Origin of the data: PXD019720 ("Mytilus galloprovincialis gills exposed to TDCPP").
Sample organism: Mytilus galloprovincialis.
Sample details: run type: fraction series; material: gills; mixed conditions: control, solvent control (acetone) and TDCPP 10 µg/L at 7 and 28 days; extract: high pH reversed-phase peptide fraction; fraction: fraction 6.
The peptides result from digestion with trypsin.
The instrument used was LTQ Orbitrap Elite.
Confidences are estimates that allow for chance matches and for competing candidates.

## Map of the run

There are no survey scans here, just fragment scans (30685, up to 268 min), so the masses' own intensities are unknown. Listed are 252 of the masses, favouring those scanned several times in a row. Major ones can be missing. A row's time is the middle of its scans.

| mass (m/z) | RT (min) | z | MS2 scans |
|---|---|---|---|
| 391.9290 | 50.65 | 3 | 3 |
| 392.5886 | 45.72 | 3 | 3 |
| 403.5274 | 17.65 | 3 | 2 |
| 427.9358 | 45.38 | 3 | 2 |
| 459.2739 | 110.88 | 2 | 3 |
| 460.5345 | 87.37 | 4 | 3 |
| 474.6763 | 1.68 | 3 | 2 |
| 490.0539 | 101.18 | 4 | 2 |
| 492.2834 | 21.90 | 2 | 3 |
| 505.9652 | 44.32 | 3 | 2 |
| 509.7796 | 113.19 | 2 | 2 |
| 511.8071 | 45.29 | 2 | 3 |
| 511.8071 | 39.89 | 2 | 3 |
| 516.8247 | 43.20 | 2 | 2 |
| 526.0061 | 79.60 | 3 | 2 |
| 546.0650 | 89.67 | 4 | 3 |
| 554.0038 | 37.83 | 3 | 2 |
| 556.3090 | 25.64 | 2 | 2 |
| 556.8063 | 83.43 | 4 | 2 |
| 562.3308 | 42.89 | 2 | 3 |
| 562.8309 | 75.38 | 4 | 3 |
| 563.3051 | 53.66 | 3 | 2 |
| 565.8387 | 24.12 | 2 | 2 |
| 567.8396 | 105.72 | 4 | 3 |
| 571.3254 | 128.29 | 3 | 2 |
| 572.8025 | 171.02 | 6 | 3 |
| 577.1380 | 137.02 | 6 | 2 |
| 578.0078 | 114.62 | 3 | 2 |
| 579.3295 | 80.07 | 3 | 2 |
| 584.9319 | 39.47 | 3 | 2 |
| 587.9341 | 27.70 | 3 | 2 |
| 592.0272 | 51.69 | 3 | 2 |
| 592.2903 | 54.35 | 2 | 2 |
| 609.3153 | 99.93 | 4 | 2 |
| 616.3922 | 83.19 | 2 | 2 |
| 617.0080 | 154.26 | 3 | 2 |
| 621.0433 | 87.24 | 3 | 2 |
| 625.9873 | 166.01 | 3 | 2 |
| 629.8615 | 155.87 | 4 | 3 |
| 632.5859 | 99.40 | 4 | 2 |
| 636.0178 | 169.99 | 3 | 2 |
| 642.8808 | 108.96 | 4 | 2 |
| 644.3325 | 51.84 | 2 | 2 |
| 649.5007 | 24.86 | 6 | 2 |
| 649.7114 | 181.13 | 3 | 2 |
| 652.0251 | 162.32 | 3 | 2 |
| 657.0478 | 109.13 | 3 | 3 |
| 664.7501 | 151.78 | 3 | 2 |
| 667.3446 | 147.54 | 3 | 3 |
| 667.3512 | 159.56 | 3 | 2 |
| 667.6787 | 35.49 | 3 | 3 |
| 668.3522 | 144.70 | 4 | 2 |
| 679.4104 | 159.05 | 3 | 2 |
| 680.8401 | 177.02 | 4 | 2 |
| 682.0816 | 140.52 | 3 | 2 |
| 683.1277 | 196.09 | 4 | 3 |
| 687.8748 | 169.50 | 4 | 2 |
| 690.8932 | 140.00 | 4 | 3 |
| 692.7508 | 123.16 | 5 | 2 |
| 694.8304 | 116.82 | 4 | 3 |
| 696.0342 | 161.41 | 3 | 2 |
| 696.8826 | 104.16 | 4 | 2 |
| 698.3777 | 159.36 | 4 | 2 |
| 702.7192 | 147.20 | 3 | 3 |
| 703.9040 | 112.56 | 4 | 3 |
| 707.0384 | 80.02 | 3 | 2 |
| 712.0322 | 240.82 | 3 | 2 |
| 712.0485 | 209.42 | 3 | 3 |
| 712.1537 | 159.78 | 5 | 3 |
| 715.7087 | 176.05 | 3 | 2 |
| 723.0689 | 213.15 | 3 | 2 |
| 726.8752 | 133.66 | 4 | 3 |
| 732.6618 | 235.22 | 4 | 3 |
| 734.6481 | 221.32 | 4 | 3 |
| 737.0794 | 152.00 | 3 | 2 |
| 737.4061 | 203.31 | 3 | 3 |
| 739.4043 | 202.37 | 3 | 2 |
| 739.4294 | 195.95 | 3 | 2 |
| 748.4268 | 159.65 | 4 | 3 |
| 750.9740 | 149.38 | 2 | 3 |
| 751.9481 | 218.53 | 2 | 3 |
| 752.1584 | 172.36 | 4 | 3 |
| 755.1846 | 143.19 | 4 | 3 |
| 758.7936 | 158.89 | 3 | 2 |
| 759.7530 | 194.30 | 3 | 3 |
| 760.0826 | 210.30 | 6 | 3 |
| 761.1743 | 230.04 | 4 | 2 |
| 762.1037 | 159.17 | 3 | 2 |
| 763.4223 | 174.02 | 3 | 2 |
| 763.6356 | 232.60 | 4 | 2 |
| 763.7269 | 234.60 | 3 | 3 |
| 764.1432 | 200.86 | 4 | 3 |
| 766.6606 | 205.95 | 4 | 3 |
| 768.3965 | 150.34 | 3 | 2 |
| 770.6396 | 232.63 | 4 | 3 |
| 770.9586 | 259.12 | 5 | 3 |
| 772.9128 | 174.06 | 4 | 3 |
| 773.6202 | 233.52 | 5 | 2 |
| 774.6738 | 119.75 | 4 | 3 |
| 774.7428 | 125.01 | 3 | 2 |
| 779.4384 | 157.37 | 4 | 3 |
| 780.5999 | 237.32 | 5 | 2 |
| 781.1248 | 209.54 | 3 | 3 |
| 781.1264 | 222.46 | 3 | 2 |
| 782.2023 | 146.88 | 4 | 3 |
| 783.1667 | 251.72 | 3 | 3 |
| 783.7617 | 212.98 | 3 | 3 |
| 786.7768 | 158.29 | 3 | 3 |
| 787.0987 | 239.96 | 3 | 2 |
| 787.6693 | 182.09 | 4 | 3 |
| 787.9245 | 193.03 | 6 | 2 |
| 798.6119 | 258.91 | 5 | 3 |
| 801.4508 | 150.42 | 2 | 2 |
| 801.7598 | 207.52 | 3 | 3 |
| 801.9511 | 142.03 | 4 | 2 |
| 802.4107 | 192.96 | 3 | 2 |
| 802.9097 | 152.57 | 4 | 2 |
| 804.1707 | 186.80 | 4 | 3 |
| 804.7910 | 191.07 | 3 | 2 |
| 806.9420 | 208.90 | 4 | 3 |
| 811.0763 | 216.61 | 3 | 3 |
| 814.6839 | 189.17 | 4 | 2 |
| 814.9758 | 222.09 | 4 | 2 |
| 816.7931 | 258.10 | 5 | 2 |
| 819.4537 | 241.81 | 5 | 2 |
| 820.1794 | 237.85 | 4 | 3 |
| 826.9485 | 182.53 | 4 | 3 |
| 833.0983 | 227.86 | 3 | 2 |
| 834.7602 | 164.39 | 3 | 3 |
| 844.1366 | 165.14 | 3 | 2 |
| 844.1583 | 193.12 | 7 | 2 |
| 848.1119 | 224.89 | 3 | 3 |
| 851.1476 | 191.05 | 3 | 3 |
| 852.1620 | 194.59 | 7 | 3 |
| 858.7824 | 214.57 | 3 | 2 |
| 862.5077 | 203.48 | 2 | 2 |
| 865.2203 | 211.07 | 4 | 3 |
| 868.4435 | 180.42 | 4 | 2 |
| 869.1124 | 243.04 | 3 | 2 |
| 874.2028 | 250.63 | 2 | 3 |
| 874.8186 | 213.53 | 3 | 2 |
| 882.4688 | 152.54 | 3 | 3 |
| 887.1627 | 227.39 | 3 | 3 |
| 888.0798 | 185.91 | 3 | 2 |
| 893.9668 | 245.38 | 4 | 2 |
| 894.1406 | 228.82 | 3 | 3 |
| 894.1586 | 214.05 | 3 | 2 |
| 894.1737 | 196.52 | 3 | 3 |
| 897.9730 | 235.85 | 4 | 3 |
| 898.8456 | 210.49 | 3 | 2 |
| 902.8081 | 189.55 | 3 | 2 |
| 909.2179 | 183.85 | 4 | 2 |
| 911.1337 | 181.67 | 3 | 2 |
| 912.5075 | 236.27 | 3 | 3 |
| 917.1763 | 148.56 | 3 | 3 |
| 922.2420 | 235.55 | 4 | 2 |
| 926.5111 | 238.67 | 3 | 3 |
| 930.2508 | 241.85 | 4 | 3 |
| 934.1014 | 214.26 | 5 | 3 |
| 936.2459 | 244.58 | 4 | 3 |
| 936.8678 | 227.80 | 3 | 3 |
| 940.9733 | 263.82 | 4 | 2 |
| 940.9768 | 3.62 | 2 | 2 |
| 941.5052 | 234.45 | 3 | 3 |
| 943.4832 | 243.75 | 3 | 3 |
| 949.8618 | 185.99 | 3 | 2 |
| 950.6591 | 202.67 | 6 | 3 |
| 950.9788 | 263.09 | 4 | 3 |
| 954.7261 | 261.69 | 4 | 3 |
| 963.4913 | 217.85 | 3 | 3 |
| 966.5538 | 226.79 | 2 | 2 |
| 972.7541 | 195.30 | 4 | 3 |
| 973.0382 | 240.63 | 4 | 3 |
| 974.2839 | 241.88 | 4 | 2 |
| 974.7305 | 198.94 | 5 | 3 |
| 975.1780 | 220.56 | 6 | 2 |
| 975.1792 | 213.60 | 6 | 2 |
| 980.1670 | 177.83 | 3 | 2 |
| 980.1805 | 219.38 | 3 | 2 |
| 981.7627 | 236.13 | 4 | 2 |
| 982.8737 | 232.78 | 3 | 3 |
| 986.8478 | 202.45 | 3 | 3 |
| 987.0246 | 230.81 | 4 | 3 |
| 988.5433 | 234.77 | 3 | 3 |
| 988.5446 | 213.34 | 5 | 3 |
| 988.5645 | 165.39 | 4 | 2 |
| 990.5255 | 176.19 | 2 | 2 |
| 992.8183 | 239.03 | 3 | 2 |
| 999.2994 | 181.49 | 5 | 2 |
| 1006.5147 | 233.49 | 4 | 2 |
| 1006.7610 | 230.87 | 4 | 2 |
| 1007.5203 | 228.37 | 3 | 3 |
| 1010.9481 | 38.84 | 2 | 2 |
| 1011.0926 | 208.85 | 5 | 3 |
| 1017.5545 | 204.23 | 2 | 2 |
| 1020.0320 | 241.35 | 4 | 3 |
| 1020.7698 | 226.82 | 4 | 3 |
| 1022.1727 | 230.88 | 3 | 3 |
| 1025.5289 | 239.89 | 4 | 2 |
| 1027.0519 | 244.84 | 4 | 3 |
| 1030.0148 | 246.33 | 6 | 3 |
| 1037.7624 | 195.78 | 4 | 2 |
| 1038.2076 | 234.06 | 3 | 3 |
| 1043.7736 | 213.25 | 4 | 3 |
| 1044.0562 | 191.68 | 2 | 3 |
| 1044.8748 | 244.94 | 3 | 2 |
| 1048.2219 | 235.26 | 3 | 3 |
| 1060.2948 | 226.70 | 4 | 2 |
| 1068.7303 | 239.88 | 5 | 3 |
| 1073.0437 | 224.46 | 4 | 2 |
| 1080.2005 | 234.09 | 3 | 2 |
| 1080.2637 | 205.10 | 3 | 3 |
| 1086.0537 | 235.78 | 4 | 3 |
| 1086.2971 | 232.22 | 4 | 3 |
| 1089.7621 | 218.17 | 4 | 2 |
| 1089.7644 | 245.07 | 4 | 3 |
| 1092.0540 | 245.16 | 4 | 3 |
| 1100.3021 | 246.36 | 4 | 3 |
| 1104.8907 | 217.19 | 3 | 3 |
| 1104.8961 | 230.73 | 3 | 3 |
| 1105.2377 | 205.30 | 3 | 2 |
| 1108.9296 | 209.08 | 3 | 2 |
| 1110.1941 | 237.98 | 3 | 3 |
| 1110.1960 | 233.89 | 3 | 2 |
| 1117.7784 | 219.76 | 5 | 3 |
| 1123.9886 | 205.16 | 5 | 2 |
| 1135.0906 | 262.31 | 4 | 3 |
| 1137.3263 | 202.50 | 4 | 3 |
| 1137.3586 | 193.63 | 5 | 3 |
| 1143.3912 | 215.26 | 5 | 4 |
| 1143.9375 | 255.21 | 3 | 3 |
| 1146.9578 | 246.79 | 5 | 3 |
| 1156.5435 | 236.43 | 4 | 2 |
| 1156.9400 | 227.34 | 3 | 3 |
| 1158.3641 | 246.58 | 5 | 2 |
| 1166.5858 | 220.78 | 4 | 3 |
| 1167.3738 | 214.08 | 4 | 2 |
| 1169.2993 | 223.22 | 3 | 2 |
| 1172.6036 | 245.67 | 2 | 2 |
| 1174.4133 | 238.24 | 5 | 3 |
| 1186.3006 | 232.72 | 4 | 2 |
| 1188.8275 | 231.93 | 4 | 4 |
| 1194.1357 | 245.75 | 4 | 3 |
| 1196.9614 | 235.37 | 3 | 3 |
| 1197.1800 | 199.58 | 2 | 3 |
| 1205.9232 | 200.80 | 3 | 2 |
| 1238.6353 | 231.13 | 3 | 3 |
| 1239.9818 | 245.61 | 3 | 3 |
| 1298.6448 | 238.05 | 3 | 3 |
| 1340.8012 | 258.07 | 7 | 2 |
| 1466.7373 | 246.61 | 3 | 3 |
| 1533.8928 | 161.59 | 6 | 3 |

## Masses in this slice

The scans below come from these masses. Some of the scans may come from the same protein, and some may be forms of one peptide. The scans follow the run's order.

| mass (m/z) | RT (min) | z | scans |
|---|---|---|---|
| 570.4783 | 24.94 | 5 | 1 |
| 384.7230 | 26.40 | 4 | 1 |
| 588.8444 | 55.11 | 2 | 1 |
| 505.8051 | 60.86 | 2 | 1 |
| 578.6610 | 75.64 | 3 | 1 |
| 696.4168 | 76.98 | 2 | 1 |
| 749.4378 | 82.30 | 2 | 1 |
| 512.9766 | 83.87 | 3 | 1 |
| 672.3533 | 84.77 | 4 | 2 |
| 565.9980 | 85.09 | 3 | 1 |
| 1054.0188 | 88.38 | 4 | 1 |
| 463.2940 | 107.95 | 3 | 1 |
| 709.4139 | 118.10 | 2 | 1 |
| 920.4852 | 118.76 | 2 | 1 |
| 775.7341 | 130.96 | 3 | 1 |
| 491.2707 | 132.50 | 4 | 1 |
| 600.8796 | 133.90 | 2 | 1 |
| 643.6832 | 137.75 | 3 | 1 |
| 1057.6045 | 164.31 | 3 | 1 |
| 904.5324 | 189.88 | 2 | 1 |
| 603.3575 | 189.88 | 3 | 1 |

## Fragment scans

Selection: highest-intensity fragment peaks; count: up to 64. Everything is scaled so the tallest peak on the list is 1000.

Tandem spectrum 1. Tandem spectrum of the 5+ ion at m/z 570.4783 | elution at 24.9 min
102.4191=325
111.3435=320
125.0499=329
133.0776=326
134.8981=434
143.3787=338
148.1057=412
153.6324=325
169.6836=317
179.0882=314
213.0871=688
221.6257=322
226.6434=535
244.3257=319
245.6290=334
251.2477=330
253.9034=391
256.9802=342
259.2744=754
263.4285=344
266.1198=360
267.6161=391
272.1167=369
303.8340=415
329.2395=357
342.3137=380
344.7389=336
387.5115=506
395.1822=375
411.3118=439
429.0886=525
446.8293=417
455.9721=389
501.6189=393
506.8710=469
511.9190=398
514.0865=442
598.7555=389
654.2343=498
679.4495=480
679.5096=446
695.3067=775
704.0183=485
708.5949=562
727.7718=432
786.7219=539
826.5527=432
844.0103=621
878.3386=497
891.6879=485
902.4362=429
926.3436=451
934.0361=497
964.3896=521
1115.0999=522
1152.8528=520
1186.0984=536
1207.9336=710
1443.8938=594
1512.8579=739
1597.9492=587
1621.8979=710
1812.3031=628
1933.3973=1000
Annotation: no ion series assigned
Candidate peptides: unidentified

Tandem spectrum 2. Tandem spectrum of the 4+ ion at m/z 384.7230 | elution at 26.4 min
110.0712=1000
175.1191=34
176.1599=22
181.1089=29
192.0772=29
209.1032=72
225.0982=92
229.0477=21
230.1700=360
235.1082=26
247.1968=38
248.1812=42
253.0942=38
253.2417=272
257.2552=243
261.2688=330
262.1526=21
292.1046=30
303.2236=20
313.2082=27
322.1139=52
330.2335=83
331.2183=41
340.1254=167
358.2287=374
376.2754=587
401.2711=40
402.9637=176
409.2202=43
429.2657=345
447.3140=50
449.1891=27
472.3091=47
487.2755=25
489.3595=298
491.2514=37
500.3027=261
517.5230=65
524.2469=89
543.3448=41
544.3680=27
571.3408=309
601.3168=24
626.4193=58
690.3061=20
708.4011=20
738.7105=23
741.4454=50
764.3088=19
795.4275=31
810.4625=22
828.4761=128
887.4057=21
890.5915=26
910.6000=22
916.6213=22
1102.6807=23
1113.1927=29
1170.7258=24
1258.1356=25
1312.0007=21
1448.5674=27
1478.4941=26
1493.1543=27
Annotation: 376.2754 is y1 +K[+229.1629], 489.3595 is y2 +L, 626.4193 is y3 +H, 741.4454 is y4 +D, 828.4761 is y5 +S, 358.2287 is b1 +[+229.1629]-Q, 429.2657 is b2 +A, 500.3027 is b3 +A, 571.3408 is b4 +A, 708.4011 is b5 +H, 795.4275 is b6 +S, 810.4625 is y5-H2O, 330.2335 is a1, 401.2711 is a2, 472.3091 is a3, 543.3448 is a4, 181.1089 is int AH-CO, 209.1032 is int AH, 225.0982 is int HS, 253.0942 is int DH, 322.1139 is int HSD-H2O, 340.1254 is int HSD, 110.0712 is imm(H), 230.1700 is whole tag
Candidate peptides: {"[+229.1629]-QAAAHSDHLK[+229.1629]": "99%"}

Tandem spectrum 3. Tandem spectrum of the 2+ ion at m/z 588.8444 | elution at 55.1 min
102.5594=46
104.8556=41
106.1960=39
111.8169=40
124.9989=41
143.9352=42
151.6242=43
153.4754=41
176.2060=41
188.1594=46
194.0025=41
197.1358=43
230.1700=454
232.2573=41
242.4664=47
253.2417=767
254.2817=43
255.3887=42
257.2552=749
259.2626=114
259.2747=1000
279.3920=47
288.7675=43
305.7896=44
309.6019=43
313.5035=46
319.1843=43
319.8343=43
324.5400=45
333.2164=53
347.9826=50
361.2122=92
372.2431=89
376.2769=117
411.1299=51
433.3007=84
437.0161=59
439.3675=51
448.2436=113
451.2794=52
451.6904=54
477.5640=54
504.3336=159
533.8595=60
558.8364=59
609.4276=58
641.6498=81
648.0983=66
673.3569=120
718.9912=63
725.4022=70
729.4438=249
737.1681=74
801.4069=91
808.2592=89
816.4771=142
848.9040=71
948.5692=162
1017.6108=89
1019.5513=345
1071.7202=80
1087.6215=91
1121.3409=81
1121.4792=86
Annotation: 376.2769 is y1 +K[+229.1629], 433.3007 is y2 +G, 504.3336 is y3 +A, 729.4438 is y5 +PQ, 816.4771 is y6 +S, 361.2122 is b1 +[+229.1629]-M, 448.2436 is b2 +S, 673.3569 is b4 +PQ, 801.4069 is b6 +AG, 333.2164 is a1, 230.1700 is whole tag
Candidate peptides: {"[+229.1629]-MSPQAGK[+229.1629]": "98%"}

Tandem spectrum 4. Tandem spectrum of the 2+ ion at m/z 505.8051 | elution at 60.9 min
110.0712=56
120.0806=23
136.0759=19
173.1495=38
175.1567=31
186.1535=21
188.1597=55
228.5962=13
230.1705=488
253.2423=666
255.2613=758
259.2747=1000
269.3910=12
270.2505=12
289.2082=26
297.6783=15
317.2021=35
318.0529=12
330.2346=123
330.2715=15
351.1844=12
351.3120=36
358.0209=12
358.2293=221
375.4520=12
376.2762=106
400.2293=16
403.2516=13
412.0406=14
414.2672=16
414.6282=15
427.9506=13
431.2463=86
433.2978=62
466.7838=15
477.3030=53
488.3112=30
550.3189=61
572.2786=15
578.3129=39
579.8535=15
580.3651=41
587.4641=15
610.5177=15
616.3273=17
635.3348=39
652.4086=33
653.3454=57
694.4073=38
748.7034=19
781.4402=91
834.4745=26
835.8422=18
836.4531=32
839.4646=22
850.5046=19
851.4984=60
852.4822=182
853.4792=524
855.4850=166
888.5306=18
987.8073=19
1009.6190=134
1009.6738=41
Annotation: no ion series assigned
Candidate peptides: unknown

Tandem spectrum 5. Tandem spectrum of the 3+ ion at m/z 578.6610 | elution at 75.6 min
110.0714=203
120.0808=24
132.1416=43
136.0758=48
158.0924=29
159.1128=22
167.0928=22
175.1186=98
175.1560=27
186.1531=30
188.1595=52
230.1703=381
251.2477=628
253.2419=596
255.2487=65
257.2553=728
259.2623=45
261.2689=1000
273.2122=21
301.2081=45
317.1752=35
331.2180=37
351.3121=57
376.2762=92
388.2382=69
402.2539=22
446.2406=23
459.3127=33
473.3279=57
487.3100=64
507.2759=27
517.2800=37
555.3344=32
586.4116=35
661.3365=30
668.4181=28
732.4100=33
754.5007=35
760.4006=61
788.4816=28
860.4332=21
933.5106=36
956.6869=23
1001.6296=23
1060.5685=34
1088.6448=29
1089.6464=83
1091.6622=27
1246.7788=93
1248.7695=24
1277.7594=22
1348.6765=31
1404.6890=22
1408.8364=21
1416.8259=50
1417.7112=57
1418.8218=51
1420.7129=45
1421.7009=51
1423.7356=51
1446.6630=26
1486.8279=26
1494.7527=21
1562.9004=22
Annotation: 376.2762 is y1 +K[+229.1629], 473.3279 is y2 +P, 388.2382 is b2 +[+229.1629]-SA, 661.3365 is b5 +GDT, 760.4006 is b6 +V, 732.4100 is a6, 110.0714 is imm(H), 136.0758 is imm(Y), 230.1703 is whole tag
Candidate peptides: {"[+229.1629]-SAGDTVHYVTPK[+229.1629] with an M+1 precursor": "30%"}

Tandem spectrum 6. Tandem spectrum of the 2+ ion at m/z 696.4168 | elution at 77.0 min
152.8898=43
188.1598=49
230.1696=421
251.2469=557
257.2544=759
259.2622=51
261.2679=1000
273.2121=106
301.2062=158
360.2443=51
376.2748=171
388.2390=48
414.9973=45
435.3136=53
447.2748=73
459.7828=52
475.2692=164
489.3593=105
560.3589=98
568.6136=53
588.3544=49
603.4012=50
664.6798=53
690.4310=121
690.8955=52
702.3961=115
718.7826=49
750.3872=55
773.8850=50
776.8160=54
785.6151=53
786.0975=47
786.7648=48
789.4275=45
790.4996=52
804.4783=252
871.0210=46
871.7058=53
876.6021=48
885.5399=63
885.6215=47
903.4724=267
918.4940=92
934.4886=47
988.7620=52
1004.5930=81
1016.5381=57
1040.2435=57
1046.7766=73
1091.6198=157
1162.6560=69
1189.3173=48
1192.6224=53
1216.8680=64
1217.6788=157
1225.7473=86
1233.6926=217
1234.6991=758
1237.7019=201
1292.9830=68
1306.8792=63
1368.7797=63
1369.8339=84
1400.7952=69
Annotation: 376.2748 is y1 +K[+229.1629], 489.3593 is y2 +L, 603.4012 is y3 +N, 690.4310 is y4 +S, 804.4783 is y5 +N, 1004.5930 is y7 +SI, 1091.6198 is y8 +S, 301.2062 is b1 +[+229.1629]-A, 388.2390 is b2 +S, 475.2692 is b3 +S, 588.3544 is b4 +I, 702.3961 is b5 +N, 789.4275 is b6 +S, 903.4724 is b7 +N, 273.2121 is a1, 360.2443 is a2, 447.2748 is a3, 560.3589 is a4, 230.1696 is whole tag
Candidate peptides: {"[+229.1629]-ASSINSNLK[+229.1629]": "99%"}

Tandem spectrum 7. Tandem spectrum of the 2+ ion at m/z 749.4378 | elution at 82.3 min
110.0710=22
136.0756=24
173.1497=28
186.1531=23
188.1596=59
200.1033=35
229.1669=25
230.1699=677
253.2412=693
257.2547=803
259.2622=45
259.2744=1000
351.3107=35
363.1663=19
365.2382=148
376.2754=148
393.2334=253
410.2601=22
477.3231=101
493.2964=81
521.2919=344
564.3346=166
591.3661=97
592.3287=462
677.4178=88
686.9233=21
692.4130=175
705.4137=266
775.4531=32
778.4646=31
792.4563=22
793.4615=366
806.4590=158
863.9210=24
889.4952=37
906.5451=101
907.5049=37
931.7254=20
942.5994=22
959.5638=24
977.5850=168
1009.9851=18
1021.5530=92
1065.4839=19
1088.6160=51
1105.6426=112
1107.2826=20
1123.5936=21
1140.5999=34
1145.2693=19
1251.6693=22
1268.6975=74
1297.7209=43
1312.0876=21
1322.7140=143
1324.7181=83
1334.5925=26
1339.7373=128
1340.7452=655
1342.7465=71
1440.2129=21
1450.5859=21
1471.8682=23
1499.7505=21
Annotation: 376.2754 is y1 +K[+229.1629], 477.3231 is y2 +T, 591.3661 is y3 +N, 692.4130 is y4 +T, 793.4615 is y5 +T, 906.5451 is y6 +I, 977.5850 is y7 +A, 1105.6426 is y8 +Q, 393.2334 is b1 +[+229.1629]-Y, 521.2919 is b2 +Q, 592.3287 is b3 +A, 705.4137 is b4 +I, 806.4590 is b5 +T, 907.5049 is b6 +T, 1021.5530 is b7 +N, 775.4531 is y5-H2O, 959.5638 is y7-H2O, 1088.6160 is y8-NH3, 889.4952 is b6-H2O, 365.2382 is a1, 493.2964 is a2, 564.3346 is a3, 677.4178 is a4, 778.4646 is a5, 136.0756 is imm(Y), 230.1699 is whole tag
Candidate peptides: {"[+229.1629]-YQAITTNTK[+229.1629]": "99%"}

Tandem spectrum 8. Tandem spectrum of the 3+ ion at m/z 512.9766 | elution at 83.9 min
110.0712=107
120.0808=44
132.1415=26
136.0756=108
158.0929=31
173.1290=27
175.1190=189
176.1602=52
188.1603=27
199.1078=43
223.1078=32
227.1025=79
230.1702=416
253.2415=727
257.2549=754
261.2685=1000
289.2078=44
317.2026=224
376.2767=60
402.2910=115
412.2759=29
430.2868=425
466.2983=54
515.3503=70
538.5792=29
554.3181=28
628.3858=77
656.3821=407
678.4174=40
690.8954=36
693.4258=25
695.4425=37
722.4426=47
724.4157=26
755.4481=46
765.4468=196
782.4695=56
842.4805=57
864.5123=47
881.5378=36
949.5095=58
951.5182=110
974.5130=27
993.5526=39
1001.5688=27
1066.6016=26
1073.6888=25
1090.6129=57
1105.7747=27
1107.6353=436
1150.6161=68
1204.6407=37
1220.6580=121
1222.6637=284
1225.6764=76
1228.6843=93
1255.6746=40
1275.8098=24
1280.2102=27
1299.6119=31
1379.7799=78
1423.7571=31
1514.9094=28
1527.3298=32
Annotation: 175.1190 is y1 +R, 695.4425 is y3 +YK[+229.1629], 782.4695 is y4 +S, 881.5378 is y5 +V, 1107.6353 is y7 +PE, 554.3181 is y7^2, 317.2026 is b1 +[+229.1629]-S, 430.2868 is b2 +I, 656.3821 is b4 +PE, 755.4481 is b5 +V, 842.4805 is b6 +S, 158.0929 is y1-NH3, 515.3503 is y2-NH3, 678.4174 is y3-NH3, 765.4468 is y4-NH3, 864.5123 is y5-NH3, 993.5526 is y6-NH3, 1090.6129 is y7-NH3, 412.2759 is b2-H2O, 289.2078 is a1, 402.2910 is a2, 628.3858 is a4, 136.0756 is imm(Y), 230.1702 is whole tag
Candidate peptides: {"[+229.1629]-SIPEVSYK[+229.1629]R": "99%"}

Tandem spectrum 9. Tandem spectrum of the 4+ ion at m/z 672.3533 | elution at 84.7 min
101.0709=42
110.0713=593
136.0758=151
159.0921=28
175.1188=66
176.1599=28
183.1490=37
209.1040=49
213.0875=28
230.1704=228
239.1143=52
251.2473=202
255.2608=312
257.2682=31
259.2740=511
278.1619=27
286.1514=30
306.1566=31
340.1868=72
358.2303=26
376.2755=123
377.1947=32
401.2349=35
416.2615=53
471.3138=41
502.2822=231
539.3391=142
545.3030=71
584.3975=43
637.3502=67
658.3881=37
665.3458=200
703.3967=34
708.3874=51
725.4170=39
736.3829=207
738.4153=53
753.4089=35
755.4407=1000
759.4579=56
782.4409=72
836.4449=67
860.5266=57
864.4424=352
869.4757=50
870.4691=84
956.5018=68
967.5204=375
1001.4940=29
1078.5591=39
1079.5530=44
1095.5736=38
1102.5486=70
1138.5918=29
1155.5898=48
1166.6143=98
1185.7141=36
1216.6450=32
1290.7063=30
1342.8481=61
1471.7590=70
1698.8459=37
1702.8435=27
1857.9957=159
Annotation: 175.1188 is y1 +R, 416.2615 is y3 +IQ, 545.3030 is y4 +E, 658.3881 is y5 +I, 755.4407 is y6 +P, 870.4691 is y7 +D, 967.5204 is y8 +P, 1095.5736 is y9 +Q, 1166.6143 is y10 +A, 1471.7590 is y13 +PAH, 401.2349 is b2 +[+229.1629]-GN, 502.2822 is b3 +T, 665.3458 is b4 +Y, 736.3829 is b5 +A, 864.4424 is b6 +Q, 1001.4940 is b7 +H, 1102.5486 is b8 +T, 286.1514 is y2-NH3, 738.4153 is y6-NH3, 1078.5591 is y9-NH3, 1702.8435 is b14-NH3, 637.3502 is a4, 708.3874 is a5, 836.4449 is a6, 209.1040 is int AH, 213.0875 is int PD, 239.1143 is int HT, 306.1566 is int PAH, 340.1868 is int PIE, 377.1947 is int PAHA, 101.0709 is imm(Q), 110.0713 is imm(H), 136.0758 is imm(Y), 230.1704 is whole tag, 1079.5530 is y9-NH3 isotope
Candidate peptides: {"[+229.1629]-GNTYAQHTLPAHAQPDPIEIQR": "99%"}

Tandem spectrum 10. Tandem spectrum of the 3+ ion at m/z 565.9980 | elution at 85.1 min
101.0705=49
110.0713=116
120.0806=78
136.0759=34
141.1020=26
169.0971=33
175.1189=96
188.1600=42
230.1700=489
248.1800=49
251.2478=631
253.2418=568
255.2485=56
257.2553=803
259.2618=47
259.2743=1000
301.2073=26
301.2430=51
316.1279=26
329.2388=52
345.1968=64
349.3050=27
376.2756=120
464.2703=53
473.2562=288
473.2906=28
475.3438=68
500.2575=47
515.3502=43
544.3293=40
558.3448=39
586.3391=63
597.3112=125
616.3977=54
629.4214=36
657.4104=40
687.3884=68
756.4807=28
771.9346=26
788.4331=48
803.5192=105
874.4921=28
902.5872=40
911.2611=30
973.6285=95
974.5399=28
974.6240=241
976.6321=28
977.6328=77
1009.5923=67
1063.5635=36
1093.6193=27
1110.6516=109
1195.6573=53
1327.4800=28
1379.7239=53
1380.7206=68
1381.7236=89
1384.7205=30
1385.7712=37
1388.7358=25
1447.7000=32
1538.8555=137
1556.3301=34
Annotation: 175.1189 is y1 +R, 1009.5923 is y6, 1110.6516 is y7 +T, 345.1968 is b1 +[+229.1629]-D, 473.2562 is b2 +Q, 586.3391 is b3 +I, 687.3884 is b4 +T, 788.4331 is b5 +T, 1063.5635 is b7 +QF, 515.3502 is y2-NH3, 616.3977 is y3-NH3, 1093.6193 is y7-NH3, 558.3448 is a3, 101.0705 is imm(Q), 120.0806 is imm(F), 230.1700 is whole tag
Candidate peptides: {"[+229.1629]-DQITTQFTK[+229.1629]R": "99%"}

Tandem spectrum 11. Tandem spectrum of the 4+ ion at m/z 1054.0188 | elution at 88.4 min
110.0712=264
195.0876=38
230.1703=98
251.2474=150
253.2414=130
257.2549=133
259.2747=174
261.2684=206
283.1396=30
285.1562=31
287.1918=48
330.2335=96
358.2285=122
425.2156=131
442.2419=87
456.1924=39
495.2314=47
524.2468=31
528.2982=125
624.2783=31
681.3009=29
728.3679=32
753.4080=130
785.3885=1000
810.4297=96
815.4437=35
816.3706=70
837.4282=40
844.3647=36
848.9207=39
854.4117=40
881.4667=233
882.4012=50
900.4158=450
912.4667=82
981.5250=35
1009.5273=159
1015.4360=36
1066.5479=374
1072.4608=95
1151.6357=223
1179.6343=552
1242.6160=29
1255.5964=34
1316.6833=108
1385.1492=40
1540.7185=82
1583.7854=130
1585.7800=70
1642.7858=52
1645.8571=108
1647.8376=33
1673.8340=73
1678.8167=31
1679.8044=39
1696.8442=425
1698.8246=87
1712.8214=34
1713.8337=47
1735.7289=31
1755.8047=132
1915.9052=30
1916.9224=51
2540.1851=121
Annotation: no ion series assigned
Candidate peptides: unknown

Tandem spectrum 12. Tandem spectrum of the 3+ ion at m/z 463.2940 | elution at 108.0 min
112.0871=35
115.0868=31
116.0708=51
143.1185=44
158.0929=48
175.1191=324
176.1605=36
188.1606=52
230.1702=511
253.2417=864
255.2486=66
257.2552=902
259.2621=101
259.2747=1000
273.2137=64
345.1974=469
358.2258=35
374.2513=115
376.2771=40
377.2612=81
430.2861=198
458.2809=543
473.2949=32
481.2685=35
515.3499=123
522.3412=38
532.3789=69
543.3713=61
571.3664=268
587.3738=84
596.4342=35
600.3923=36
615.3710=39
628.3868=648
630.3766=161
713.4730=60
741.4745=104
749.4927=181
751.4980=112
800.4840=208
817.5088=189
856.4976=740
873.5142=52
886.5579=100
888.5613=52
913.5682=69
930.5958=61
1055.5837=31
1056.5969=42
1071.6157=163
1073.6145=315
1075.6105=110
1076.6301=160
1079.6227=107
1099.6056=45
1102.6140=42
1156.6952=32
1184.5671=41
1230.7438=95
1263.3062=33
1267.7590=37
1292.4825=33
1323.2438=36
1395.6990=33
Annotation: 175.1191 is y1 +R, 532.3789 is y2 +K[+229.1629], 817.5088 is y5 +GLD, 930.5958 is y6 +L, 522.3412 is y7^2 +L, 345.1974 is b1 +[+229.1629]-D, 458.2809 is b2 +L, 571.3664 is b3 +L, 628.3868 is b4 +G, 741.4745 is b5 +L, 856.4976 is b6 +D, 158.0929 is y1-NH3, 515.3499 is y2-NH3, 630.3766 is y3-NH3, 800.4840 is y5-NH3, 913.5682 is y6-NH3, 430.2861 is a2, 543.3713 is a3, 600.3923 is a4, 713.4730 is a5, 473.2949 is int DK[+229.1629], 112.0871 is imm(R-NH3), 230.1702 is whole tag
Candidate peptides: {"[+229.1629]-DLLGLDK[+229.1629]R": "99%"}

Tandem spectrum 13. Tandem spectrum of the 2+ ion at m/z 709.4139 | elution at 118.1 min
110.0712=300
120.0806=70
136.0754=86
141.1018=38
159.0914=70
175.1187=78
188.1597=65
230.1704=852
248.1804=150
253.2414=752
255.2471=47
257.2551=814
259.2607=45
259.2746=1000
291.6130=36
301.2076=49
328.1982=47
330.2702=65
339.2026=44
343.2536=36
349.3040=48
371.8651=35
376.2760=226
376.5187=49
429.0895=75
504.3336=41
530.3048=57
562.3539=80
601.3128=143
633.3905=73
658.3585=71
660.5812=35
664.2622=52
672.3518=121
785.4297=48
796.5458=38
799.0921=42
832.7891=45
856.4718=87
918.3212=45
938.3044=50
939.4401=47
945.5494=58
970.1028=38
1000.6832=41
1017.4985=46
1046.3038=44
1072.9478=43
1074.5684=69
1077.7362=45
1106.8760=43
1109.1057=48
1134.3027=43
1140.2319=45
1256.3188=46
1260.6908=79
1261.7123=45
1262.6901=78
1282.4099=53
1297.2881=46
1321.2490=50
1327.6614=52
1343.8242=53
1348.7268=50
Annotation: 376.2760 is y1 +K[+229.1629], 562.3539 is y2 +W, 633.3905 is y3 +A, 301.2076 is b1 +[+229.1629]-A, 601.3128 is b4 +NAD, 672.3518 is b5 +A, 785.4297 is b6 +L, 856.4718 is b7 +A, 159.0914 is imm(W), 230.1704 is whole tag
Candidate peptides: {"[+229.1629]-ANADALAWK[+229.1629]": "90%"}

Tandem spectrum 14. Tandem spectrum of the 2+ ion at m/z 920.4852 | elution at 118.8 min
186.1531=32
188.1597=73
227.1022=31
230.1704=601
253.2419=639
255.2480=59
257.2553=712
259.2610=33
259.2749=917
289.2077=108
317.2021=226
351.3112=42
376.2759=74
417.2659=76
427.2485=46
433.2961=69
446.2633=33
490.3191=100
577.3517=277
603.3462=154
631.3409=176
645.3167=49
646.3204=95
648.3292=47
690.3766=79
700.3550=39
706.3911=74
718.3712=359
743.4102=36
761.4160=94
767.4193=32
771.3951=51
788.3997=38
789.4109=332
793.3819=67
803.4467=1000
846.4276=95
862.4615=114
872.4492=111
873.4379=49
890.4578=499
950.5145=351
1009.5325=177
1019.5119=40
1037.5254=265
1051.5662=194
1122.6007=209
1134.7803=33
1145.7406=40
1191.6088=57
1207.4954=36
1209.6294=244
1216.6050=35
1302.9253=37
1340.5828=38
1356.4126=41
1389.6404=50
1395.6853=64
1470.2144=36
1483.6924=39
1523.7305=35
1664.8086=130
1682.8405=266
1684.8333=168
Annotation: 376.2759 is y1 +K[+229.1629], 433.2961 is y2 +G, 490.3191 is y3 +G, 577.3517 is y4 +S, 706.3911 is y5 +E, 803.4467 is y6 +P, 950.5145 is y7 +F, 1051.5662 is y8 +T, 1122.6007 is y9 +A, 1209.6294 is y10 +S, 317.2021 is b1 +[+229.1629]-S, 631.3409 is b3 +QW, 718.3712 is b4 +S, 789.4109 is b5 +A, 890.4578 is b6 +T, 1037.5254 is b7 +F, 427.2485 is b2-H2O, 700.3550 is b4-H2O, 771.3951 is b5-H2O, 872.4492 is b6-H2O, 873.4379 is b6-NH3, 1019.5119 is b7-H2O, 289.2077 is a1, 417.2659 is a2, 603.3462 is a3, 690.3766 is a4, 761.4160 is a5, 862.4615 is a6, 1009.5325 is a7, 227.1022 is int PE, 230.1704 is whole tag
Candidate peptides: {"[+229.1629]-SQWSATFPESGGK[+229.1629]": "99%"}

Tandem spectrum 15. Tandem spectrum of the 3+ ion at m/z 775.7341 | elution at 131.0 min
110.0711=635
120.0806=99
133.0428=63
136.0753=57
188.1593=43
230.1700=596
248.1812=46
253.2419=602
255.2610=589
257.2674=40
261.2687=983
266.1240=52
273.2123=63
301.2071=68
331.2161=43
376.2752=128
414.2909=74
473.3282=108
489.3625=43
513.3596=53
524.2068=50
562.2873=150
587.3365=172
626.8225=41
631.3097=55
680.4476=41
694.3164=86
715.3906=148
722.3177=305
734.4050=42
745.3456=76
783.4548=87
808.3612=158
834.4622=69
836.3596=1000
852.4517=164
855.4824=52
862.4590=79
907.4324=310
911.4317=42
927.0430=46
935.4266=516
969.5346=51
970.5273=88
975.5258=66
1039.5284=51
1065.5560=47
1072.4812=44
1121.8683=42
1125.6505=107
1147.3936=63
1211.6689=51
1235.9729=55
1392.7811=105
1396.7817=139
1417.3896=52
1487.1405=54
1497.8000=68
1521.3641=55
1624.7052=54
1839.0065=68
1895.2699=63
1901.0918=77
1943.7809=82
Annotation: 1125.6505 is y7, 301.2071 is b1 +[+229.1629]-A, 562.2873 is b3 +C[+57.0215]T, 722.3177 is b4 +C[+57.0215], 836.3596 is b5 +N, 935.4266 is b6 +V, 1072.4812 is b7 +H, 273.2123 is a1, 694.3164 is a4, 808.3612 is a5, 907.4324 is a6, 587.3365 is int NK[+229.1629]D, 715.3906 is int QNK[+229.1629]D, 734.4050 is int NK[+229.1629]DF, 110.0711 is imm(H), 120.0806 is imm(F), 133.0428 is imm(C(cam)), 230.1700 is whole tag
Candidate peptides: {"[+229.1629]-AC[+57.0215]TC[+57.0215]NVHQNK[+229.1629]DFIFI": "90%"}

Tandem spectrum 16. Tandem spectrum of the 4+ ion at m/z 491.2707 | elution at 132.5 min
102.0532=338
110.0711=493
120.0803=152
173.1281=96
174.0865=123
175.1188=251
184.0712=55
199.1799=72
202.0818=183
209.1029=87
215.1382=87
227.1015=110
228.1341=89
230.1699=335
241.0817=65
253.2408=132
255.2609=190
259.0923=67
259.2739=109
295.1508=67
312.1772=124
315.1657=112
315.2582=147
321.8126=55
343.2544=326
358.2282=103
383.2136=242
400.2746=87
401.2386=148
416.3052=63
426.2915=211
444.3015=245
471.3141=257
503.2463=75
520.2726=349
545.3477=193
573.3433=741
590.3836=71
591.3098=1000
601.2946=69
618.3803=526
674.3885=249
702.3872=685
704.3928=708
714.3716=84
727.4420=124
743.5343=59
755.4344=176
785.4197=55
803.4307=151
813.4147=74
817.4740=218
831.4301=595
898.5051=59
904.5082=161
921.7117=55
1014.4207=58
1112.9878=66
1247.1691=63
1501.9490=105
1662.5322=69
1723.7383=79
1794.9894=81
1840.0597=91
Annotation: 175.1188 is y1 +R, 312.1772 is y2 +H, 383.2136 is y3 +A, 520.2726 is y4 +H, 591.3098 is y5 +A, 704.3928 is y6 +I, 817.4740 is y7 +L, 904.5082 is y8 +S, 343.2544 is b1 +[+229.1629]-L, 444.3015 is b2 +T, 573.3433 is b3 +E, 702.3872 is b4 +E, 831.4301 is b5 +E, 295.1508 is y2-NH3, 503.2463 is y4-NH3, 426.2915 is b2-H2O, 813.4147 is b5-H2O, 315.2582 is a1, 416.3052 is a2, 545.3477 is a3, 674.3885 is a4, 803.4307 is a5, 174.0865 is int NS-CO, 184.0712 is int NS-H2O, 202.0818 is int NS, 209.1029 is int AH, 228.1341 is int LN, 241.0817 is int EE-H2O, 259.0923 is int EE, 315.1657 is int LNS, 102.0532 is imm(E), 110.0711 is imm(H), 230.1699 is whole tag
Candidate peptides: {"[+229.1629]-LTEEELNSLIAHAHR": "99%"}

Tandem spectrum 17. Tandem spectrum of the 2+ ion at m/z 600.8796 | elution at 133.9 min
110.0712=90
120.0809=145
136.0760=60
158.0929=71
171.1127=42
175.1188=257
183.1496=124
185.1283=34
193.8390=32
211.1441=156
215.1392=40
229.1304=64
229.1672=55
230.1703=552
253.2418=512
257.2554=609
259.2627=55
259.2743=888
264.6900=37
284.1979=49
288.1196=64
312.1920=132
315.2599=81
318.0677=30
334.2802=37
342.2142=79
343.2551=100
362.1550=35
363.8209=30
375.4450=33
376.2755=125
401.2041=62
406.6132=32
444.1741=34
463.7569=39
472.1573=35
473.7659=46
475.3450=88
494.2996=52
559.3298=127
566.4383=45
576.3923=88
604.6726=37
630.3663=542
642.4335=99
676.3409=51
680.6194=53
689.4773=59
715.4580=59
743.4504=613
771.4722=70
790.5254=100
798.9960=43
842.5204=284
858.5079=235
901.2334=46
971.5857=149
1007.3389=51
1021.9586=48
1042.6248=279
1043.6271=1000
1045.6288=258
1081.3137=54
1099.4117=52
Annotation: 175.1188 is y1 +R, 642.4335 is y6, 771.4722 is y7 +E, 858.5079 is y8 +S, 343.2551 is b1 +[+229.1629]-L, 559.3298 is b3 +SE, 630.3663 is b4 +A, 743.4504 is b5 +L, 842.5204 is b6 +V, 158.0929 is y1-NH3, 229.1304 is y2-NH3, 342.2142 is y3-NH3, 315.2599 is a1, 715.4580 is a5, 284.1979 is int ALV, 288.1196 is int SEA, 401.2041 is int SEAL, 230.1703 is whole tag
Candidate peptides: {"[+229.1629]-LSEALVLAR": "99%"}

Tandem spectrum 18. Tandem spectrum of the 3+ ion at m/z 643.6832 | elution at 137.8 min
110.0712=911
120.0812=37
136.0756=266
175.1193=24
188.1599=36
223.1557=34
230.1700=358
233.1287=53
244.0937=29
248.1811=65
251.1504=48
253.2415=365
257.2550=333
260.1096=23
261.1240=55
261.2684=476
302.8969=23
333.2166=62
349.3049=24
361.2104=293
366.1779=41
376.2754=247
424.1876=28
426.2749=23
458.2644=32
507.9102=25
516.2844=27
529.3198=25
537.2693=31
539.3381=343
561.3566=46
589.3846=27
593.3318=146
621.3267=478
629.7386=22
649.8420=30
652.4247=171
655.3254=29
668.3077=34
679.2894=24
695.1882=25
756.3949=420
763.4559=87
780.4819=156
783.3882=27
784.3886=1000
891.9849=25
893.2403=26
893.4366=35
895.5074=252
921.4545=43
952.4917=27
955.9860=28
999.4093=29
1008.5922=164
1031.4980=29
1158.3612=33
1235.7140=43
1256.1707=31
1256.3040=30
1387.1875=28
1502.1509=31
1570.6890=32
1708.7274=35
Annotation: 376.2754 is y1 +K[+229.1629], 539.3381 is y2 +Y, 652.4247 is y3 +L, 780.4819 is y4 +Q, 895.5074 is y5 +D, 1008.5922 is y6 +L, 361.2104 is b1 +[+229.1629]-M, 458.2644 is b2 +P, 621.3267 is b3 +Y, 784.3886 is b4 +Y, 921.4545 is b5 +H, 763.4559 is y4-NH3, 333.2166 is a1, 593.3318 is a3, 756.3949 is a4, 223.1557 is int HL-CO, 233.1287 is int PY-CO, 244.0937 is int DQ, 251.1504 is int HL, 261.1240 is int PY, 366.1779 is int HLD, 424.1876 is int PYY, 110.0712 is imm(H), 136.0756 is imm(Y), 230.1700 is whole tag
Candidate peptides: {"[+229.1629]-MPYYHLDQLYK[+229.1629]": "99%"}

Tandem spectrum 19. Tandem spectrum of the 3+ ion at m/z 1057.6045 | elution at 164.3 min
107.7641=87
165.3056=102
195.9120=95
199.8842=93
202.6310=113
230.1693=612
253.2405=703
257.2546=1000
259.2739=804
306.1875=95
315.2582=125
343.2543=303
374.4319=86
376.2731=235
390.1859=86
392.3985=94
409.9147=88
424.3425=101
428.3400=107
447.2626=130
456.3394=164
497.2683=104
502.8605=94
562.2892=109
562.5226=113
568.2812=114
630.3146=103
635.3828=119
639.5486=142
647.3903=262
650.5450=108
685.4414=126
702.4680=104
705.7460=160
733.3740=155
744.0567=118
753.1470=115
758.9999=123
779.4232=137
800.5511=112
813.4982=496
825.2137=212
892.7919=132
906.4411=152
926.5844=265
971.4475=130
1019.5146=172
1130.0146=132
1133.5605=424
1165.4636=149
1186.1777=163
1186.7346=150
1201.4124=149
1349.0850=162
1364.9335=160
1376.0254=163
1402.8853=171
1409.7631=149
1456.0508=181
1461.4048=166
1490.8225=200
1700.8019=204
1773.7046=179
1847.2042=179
Annotation: 376.2731 is y1 +K[+229.1629], 647.3903 is y4 +AAE, 1019.5146 is y8, 1133.5605 is y9 +N, 1490.8225 is y10 +K[+229.1629], 343.2543 is b1 +[+229.1629]-L, 456.3394 is b2 +L, 685.4414 is b4 +TQ, 813.4982 is b5 +Q, 926.5844 is b6 +I, 315.2582 is a1, 428.3400 is a2, 230.1693 is whole tag
Candidate peptides: {"[+229.1629]-LLTQQIQGLQSQLK[+229.1629]NEGADAAEK[+229.1629]": "90%"}

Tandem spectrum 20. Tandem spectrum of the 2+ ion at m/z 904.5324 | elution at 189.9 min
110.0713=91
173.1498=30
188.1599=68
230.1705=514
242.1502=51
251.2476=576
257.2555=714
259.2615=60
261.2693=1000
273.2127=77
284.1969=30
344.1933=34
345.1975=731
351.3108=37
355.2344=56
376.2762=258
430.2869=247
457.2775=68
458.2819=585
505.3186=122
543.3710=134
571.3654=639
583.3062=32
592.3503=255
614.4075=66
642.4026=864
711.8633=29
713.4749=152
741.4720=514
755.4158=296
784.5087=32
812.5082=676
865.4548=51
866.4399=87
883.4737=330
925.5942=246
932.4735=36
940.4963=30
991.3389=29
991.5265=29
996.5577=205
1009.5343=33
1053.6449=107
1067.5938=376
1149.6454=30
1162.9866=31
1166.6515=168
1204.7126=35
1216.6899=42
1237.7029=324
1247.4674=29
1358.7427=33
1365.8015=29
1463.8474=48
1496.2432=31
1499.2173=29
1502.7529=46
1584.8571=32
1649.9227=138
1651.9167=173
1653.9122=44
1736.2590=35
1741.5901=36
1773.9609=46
Annotation: 376.2762 is y1 +K[+229.1629], 505.3186 is y2 +E, 592.3503 is y3 +S, 755.4158 is y4 +Y, 883.4737 is y5 +Q, 996.5577 is y6 +I, 1067.5938 is y7 +A, 1237.7029 is y9 +AV, 345.1975 is b1 +[+229.1629]-D, 458.2819 is b2 +L, 571.3654 is b3 +I, 642.4026 is b4 +A, 741.4720 is b5 +V, 812.5082 is b6 +A, 925.5942 is b7 +I, 1053.6449 is b8 +Q, 865.4548 is y5-H2O, 866.4399 is y5-NH3, 1149.6454 is y8-NH3, 430.2869 is a2, 543.3710 is a3, 614.4075 is a4, 713.4749 is a5, 784.5087 is a6, 242.1502 is int IQ, 284.1969 is int IAV, 355.2344 is int IAVA, 230.1705 is whole tag
Candidate peptides: {"[+229.1629]-DLIAVAIQYSEK[+229.1629]": "99%"}

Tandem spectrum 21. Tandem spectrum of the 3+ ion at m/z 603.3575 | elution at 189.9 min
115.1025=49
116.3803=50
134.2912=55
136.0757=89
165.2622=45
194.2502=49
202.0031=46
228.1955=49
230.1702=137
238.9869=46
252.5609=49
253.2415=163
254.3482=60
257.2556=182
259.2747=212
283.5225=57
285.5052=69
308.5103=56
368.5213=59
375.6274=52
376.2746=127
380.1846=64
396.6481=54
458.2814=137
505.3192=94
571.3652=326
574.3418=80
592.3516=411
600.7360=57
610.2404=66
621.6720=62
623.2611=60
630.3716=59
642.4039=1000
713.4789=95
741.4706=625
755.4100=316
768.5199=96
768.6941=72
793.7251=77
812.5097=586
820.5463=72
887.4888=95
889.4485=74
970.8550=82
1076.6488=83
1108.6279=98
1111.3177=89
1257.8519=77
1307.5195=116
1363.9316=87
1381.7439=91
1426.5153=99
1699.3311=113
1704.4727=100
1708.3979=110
The same neutral mass as scan 20, at another charge and at about the same time. The peaks in common include that scan's b3, b4, b5, b6, y1, y2, y3 and y4.
Annotation: 376.2746 is y1 +K[+229.1629], 505.3192 is y2 +E, 592.3516 is y3 +S, 755.4100 is y4 +Y, 458.2814 is b2 +[+229.1629]-DL, 571.3652 is b3 +I, 642.4039 is b4 +A, 741.4706 is b5 +V, 812.5097 is b6 +A, 574.3418 is y3-H2O, 713.4789 is a5, 136.0757 is imm(Y), 230.1702 is whole tag
Candidate peptides: {"[+229.1629]-DLIAVAIQYSEK[+229.1629]": "99%"}

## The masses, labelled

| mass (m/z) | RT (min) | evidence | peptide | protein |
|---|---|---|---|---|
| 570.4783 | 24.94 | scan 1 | unknown | - |
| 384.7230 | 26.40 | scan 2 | [+229.1629]-QAAAHSDHLK[+229.1629] | MICOS complex subunit MIC60 (A0A8B6F587) |
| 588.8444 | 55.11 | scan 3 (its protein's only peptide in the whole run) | [+229.1629]-MSPQAGK[+229.1629] | Exosome RNA helicase MTR4 (A0A8B6GN42) (rests on one peptide) |
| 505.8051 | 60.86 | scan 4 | unknown | - |
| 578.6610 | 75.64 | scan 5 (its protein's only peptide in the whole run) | [+229.1629]-SAGDTVHYVTPK[+229.1629] with an M+1 precursor (only a guess) | Renalase (A0A8B6GXF7), if the peptide is right (rests on one peptide) |
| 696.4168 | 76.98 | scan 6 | [+229.1629]-ASSINSNLK[+229.1629] | Integrin alpha 9 (A0A8B6HJY6) |
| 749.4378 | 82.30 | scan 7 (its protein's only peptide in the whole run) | [+229.1629]-YQAITTNTK[+229.1629] | Band 7 domain-containing protein (A0A8B6GGD0) (rests on one peptide) |
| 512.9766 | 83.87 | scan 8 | [+229.1629]-SIPEVSYK[+229.1629]R | MICOS complex subunit MIC60 (A0A8B6F587) |
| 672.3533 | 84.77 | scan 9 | [+229.1629]-GNTYAQHTLPAHAQPDPIEIQR | Radial spoke 3 protein (A0A8B6HJ18) |
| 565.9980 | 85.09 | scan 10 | [+229.1629]-DQITTQFTK[+229.1629]R | Calcyclin-binding protein (A0A8B6CEY4) |
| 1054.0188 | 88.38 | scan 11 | unknown | - |
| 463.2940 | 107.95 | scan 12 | [+229.1629]-DLLGLDK[+229.1629]R | Calcyclin-binding protein (A0A8B6CEY4) |
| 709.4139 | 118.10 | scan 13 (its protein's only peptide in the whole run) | [+229.1629]-ANADALAWK[+229.1629] | Myosin heavy chain 6/7 (A0A8B6H7X6) (rests on one peptide) |
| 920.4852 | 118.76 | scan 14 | [+229.1629]-SQWSATFPESGGK[+229.1629] | F-actin-capping protein subunit alpha (A0A8B6DYJ0) |
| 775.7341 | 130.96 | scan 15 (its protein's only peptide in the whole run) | [+229.1629]-AC[+57.0215]TC[+57.0215]NVHQNK[+229.1629]DFIFI | SMB domain-containing protein (A0A8B6DYC8) (rests on one peptide) |
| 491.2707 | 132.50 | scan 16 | [+229.1629]-LTEEELNSLIAHAHR | MICOS complex subunit MIC60 (A0A8B6F587) |
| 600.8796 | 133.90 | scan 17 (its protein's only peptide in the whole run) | [+229.1629]-LSEALVLAR | U2A'/phosphoprotein 32 family A C-terminal domain-containing protein (A0A8B6CT03) (rests on one peptide) |
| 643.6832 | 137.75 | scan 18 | [+229.1629]-MPYYHLDQLYK[+229.1629] | Uncharacterized protein (A0A8B6CB58) |
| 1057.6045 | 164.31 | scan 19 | [+229.1629]-LLTQQIQGLQSQLK[+229.1629]NEGADAAEK[+229.1629] | Dolichyl-diphosphooligosaccharide--protein glycosyltransferase subunit 1 (A0A8B6DCU4) |
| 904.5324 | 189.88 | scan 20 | [+229.1629]-DLIAVAIQYSEK[+229.1629] | Dolichyl-diphosphooligosaccharide--protein glycosyltransferase subunit 1 (A0A8B6DCU4) |
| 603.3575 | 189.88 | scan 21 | [+229.1629]-DLIAVAIQYSEK[+229.1629] | Dolichyl-diphosphooligosaccharide--protein glycosyltransferase subunit 1 (A0A8B6DCU4) |

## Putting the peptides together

- Scans 2, 8 and 16: 3 peptides of MICOS complex subunit MIC60 (MGAL_10B032260, A0A8B6F587). These scans cover residues 362-376, 452-461 and 575-583 of its 715 residues.
- Scans 10 and 12: 2 peptides of Calcyclin-binding protein (MGAL_10B089095, A0A8B6CEY4). These scans cover residues 29-36 and 101-110 of its 224 residues.
- Scans 19, 20 and 21: 2 peptides of Dolichyl-diphosphooligosaccharide--protein glycosyltransferase subunit 1 (MGAL_10B066712, A0A8B6DCU4). These scans cover residues 221-243 and 256-267 of its 303 residues.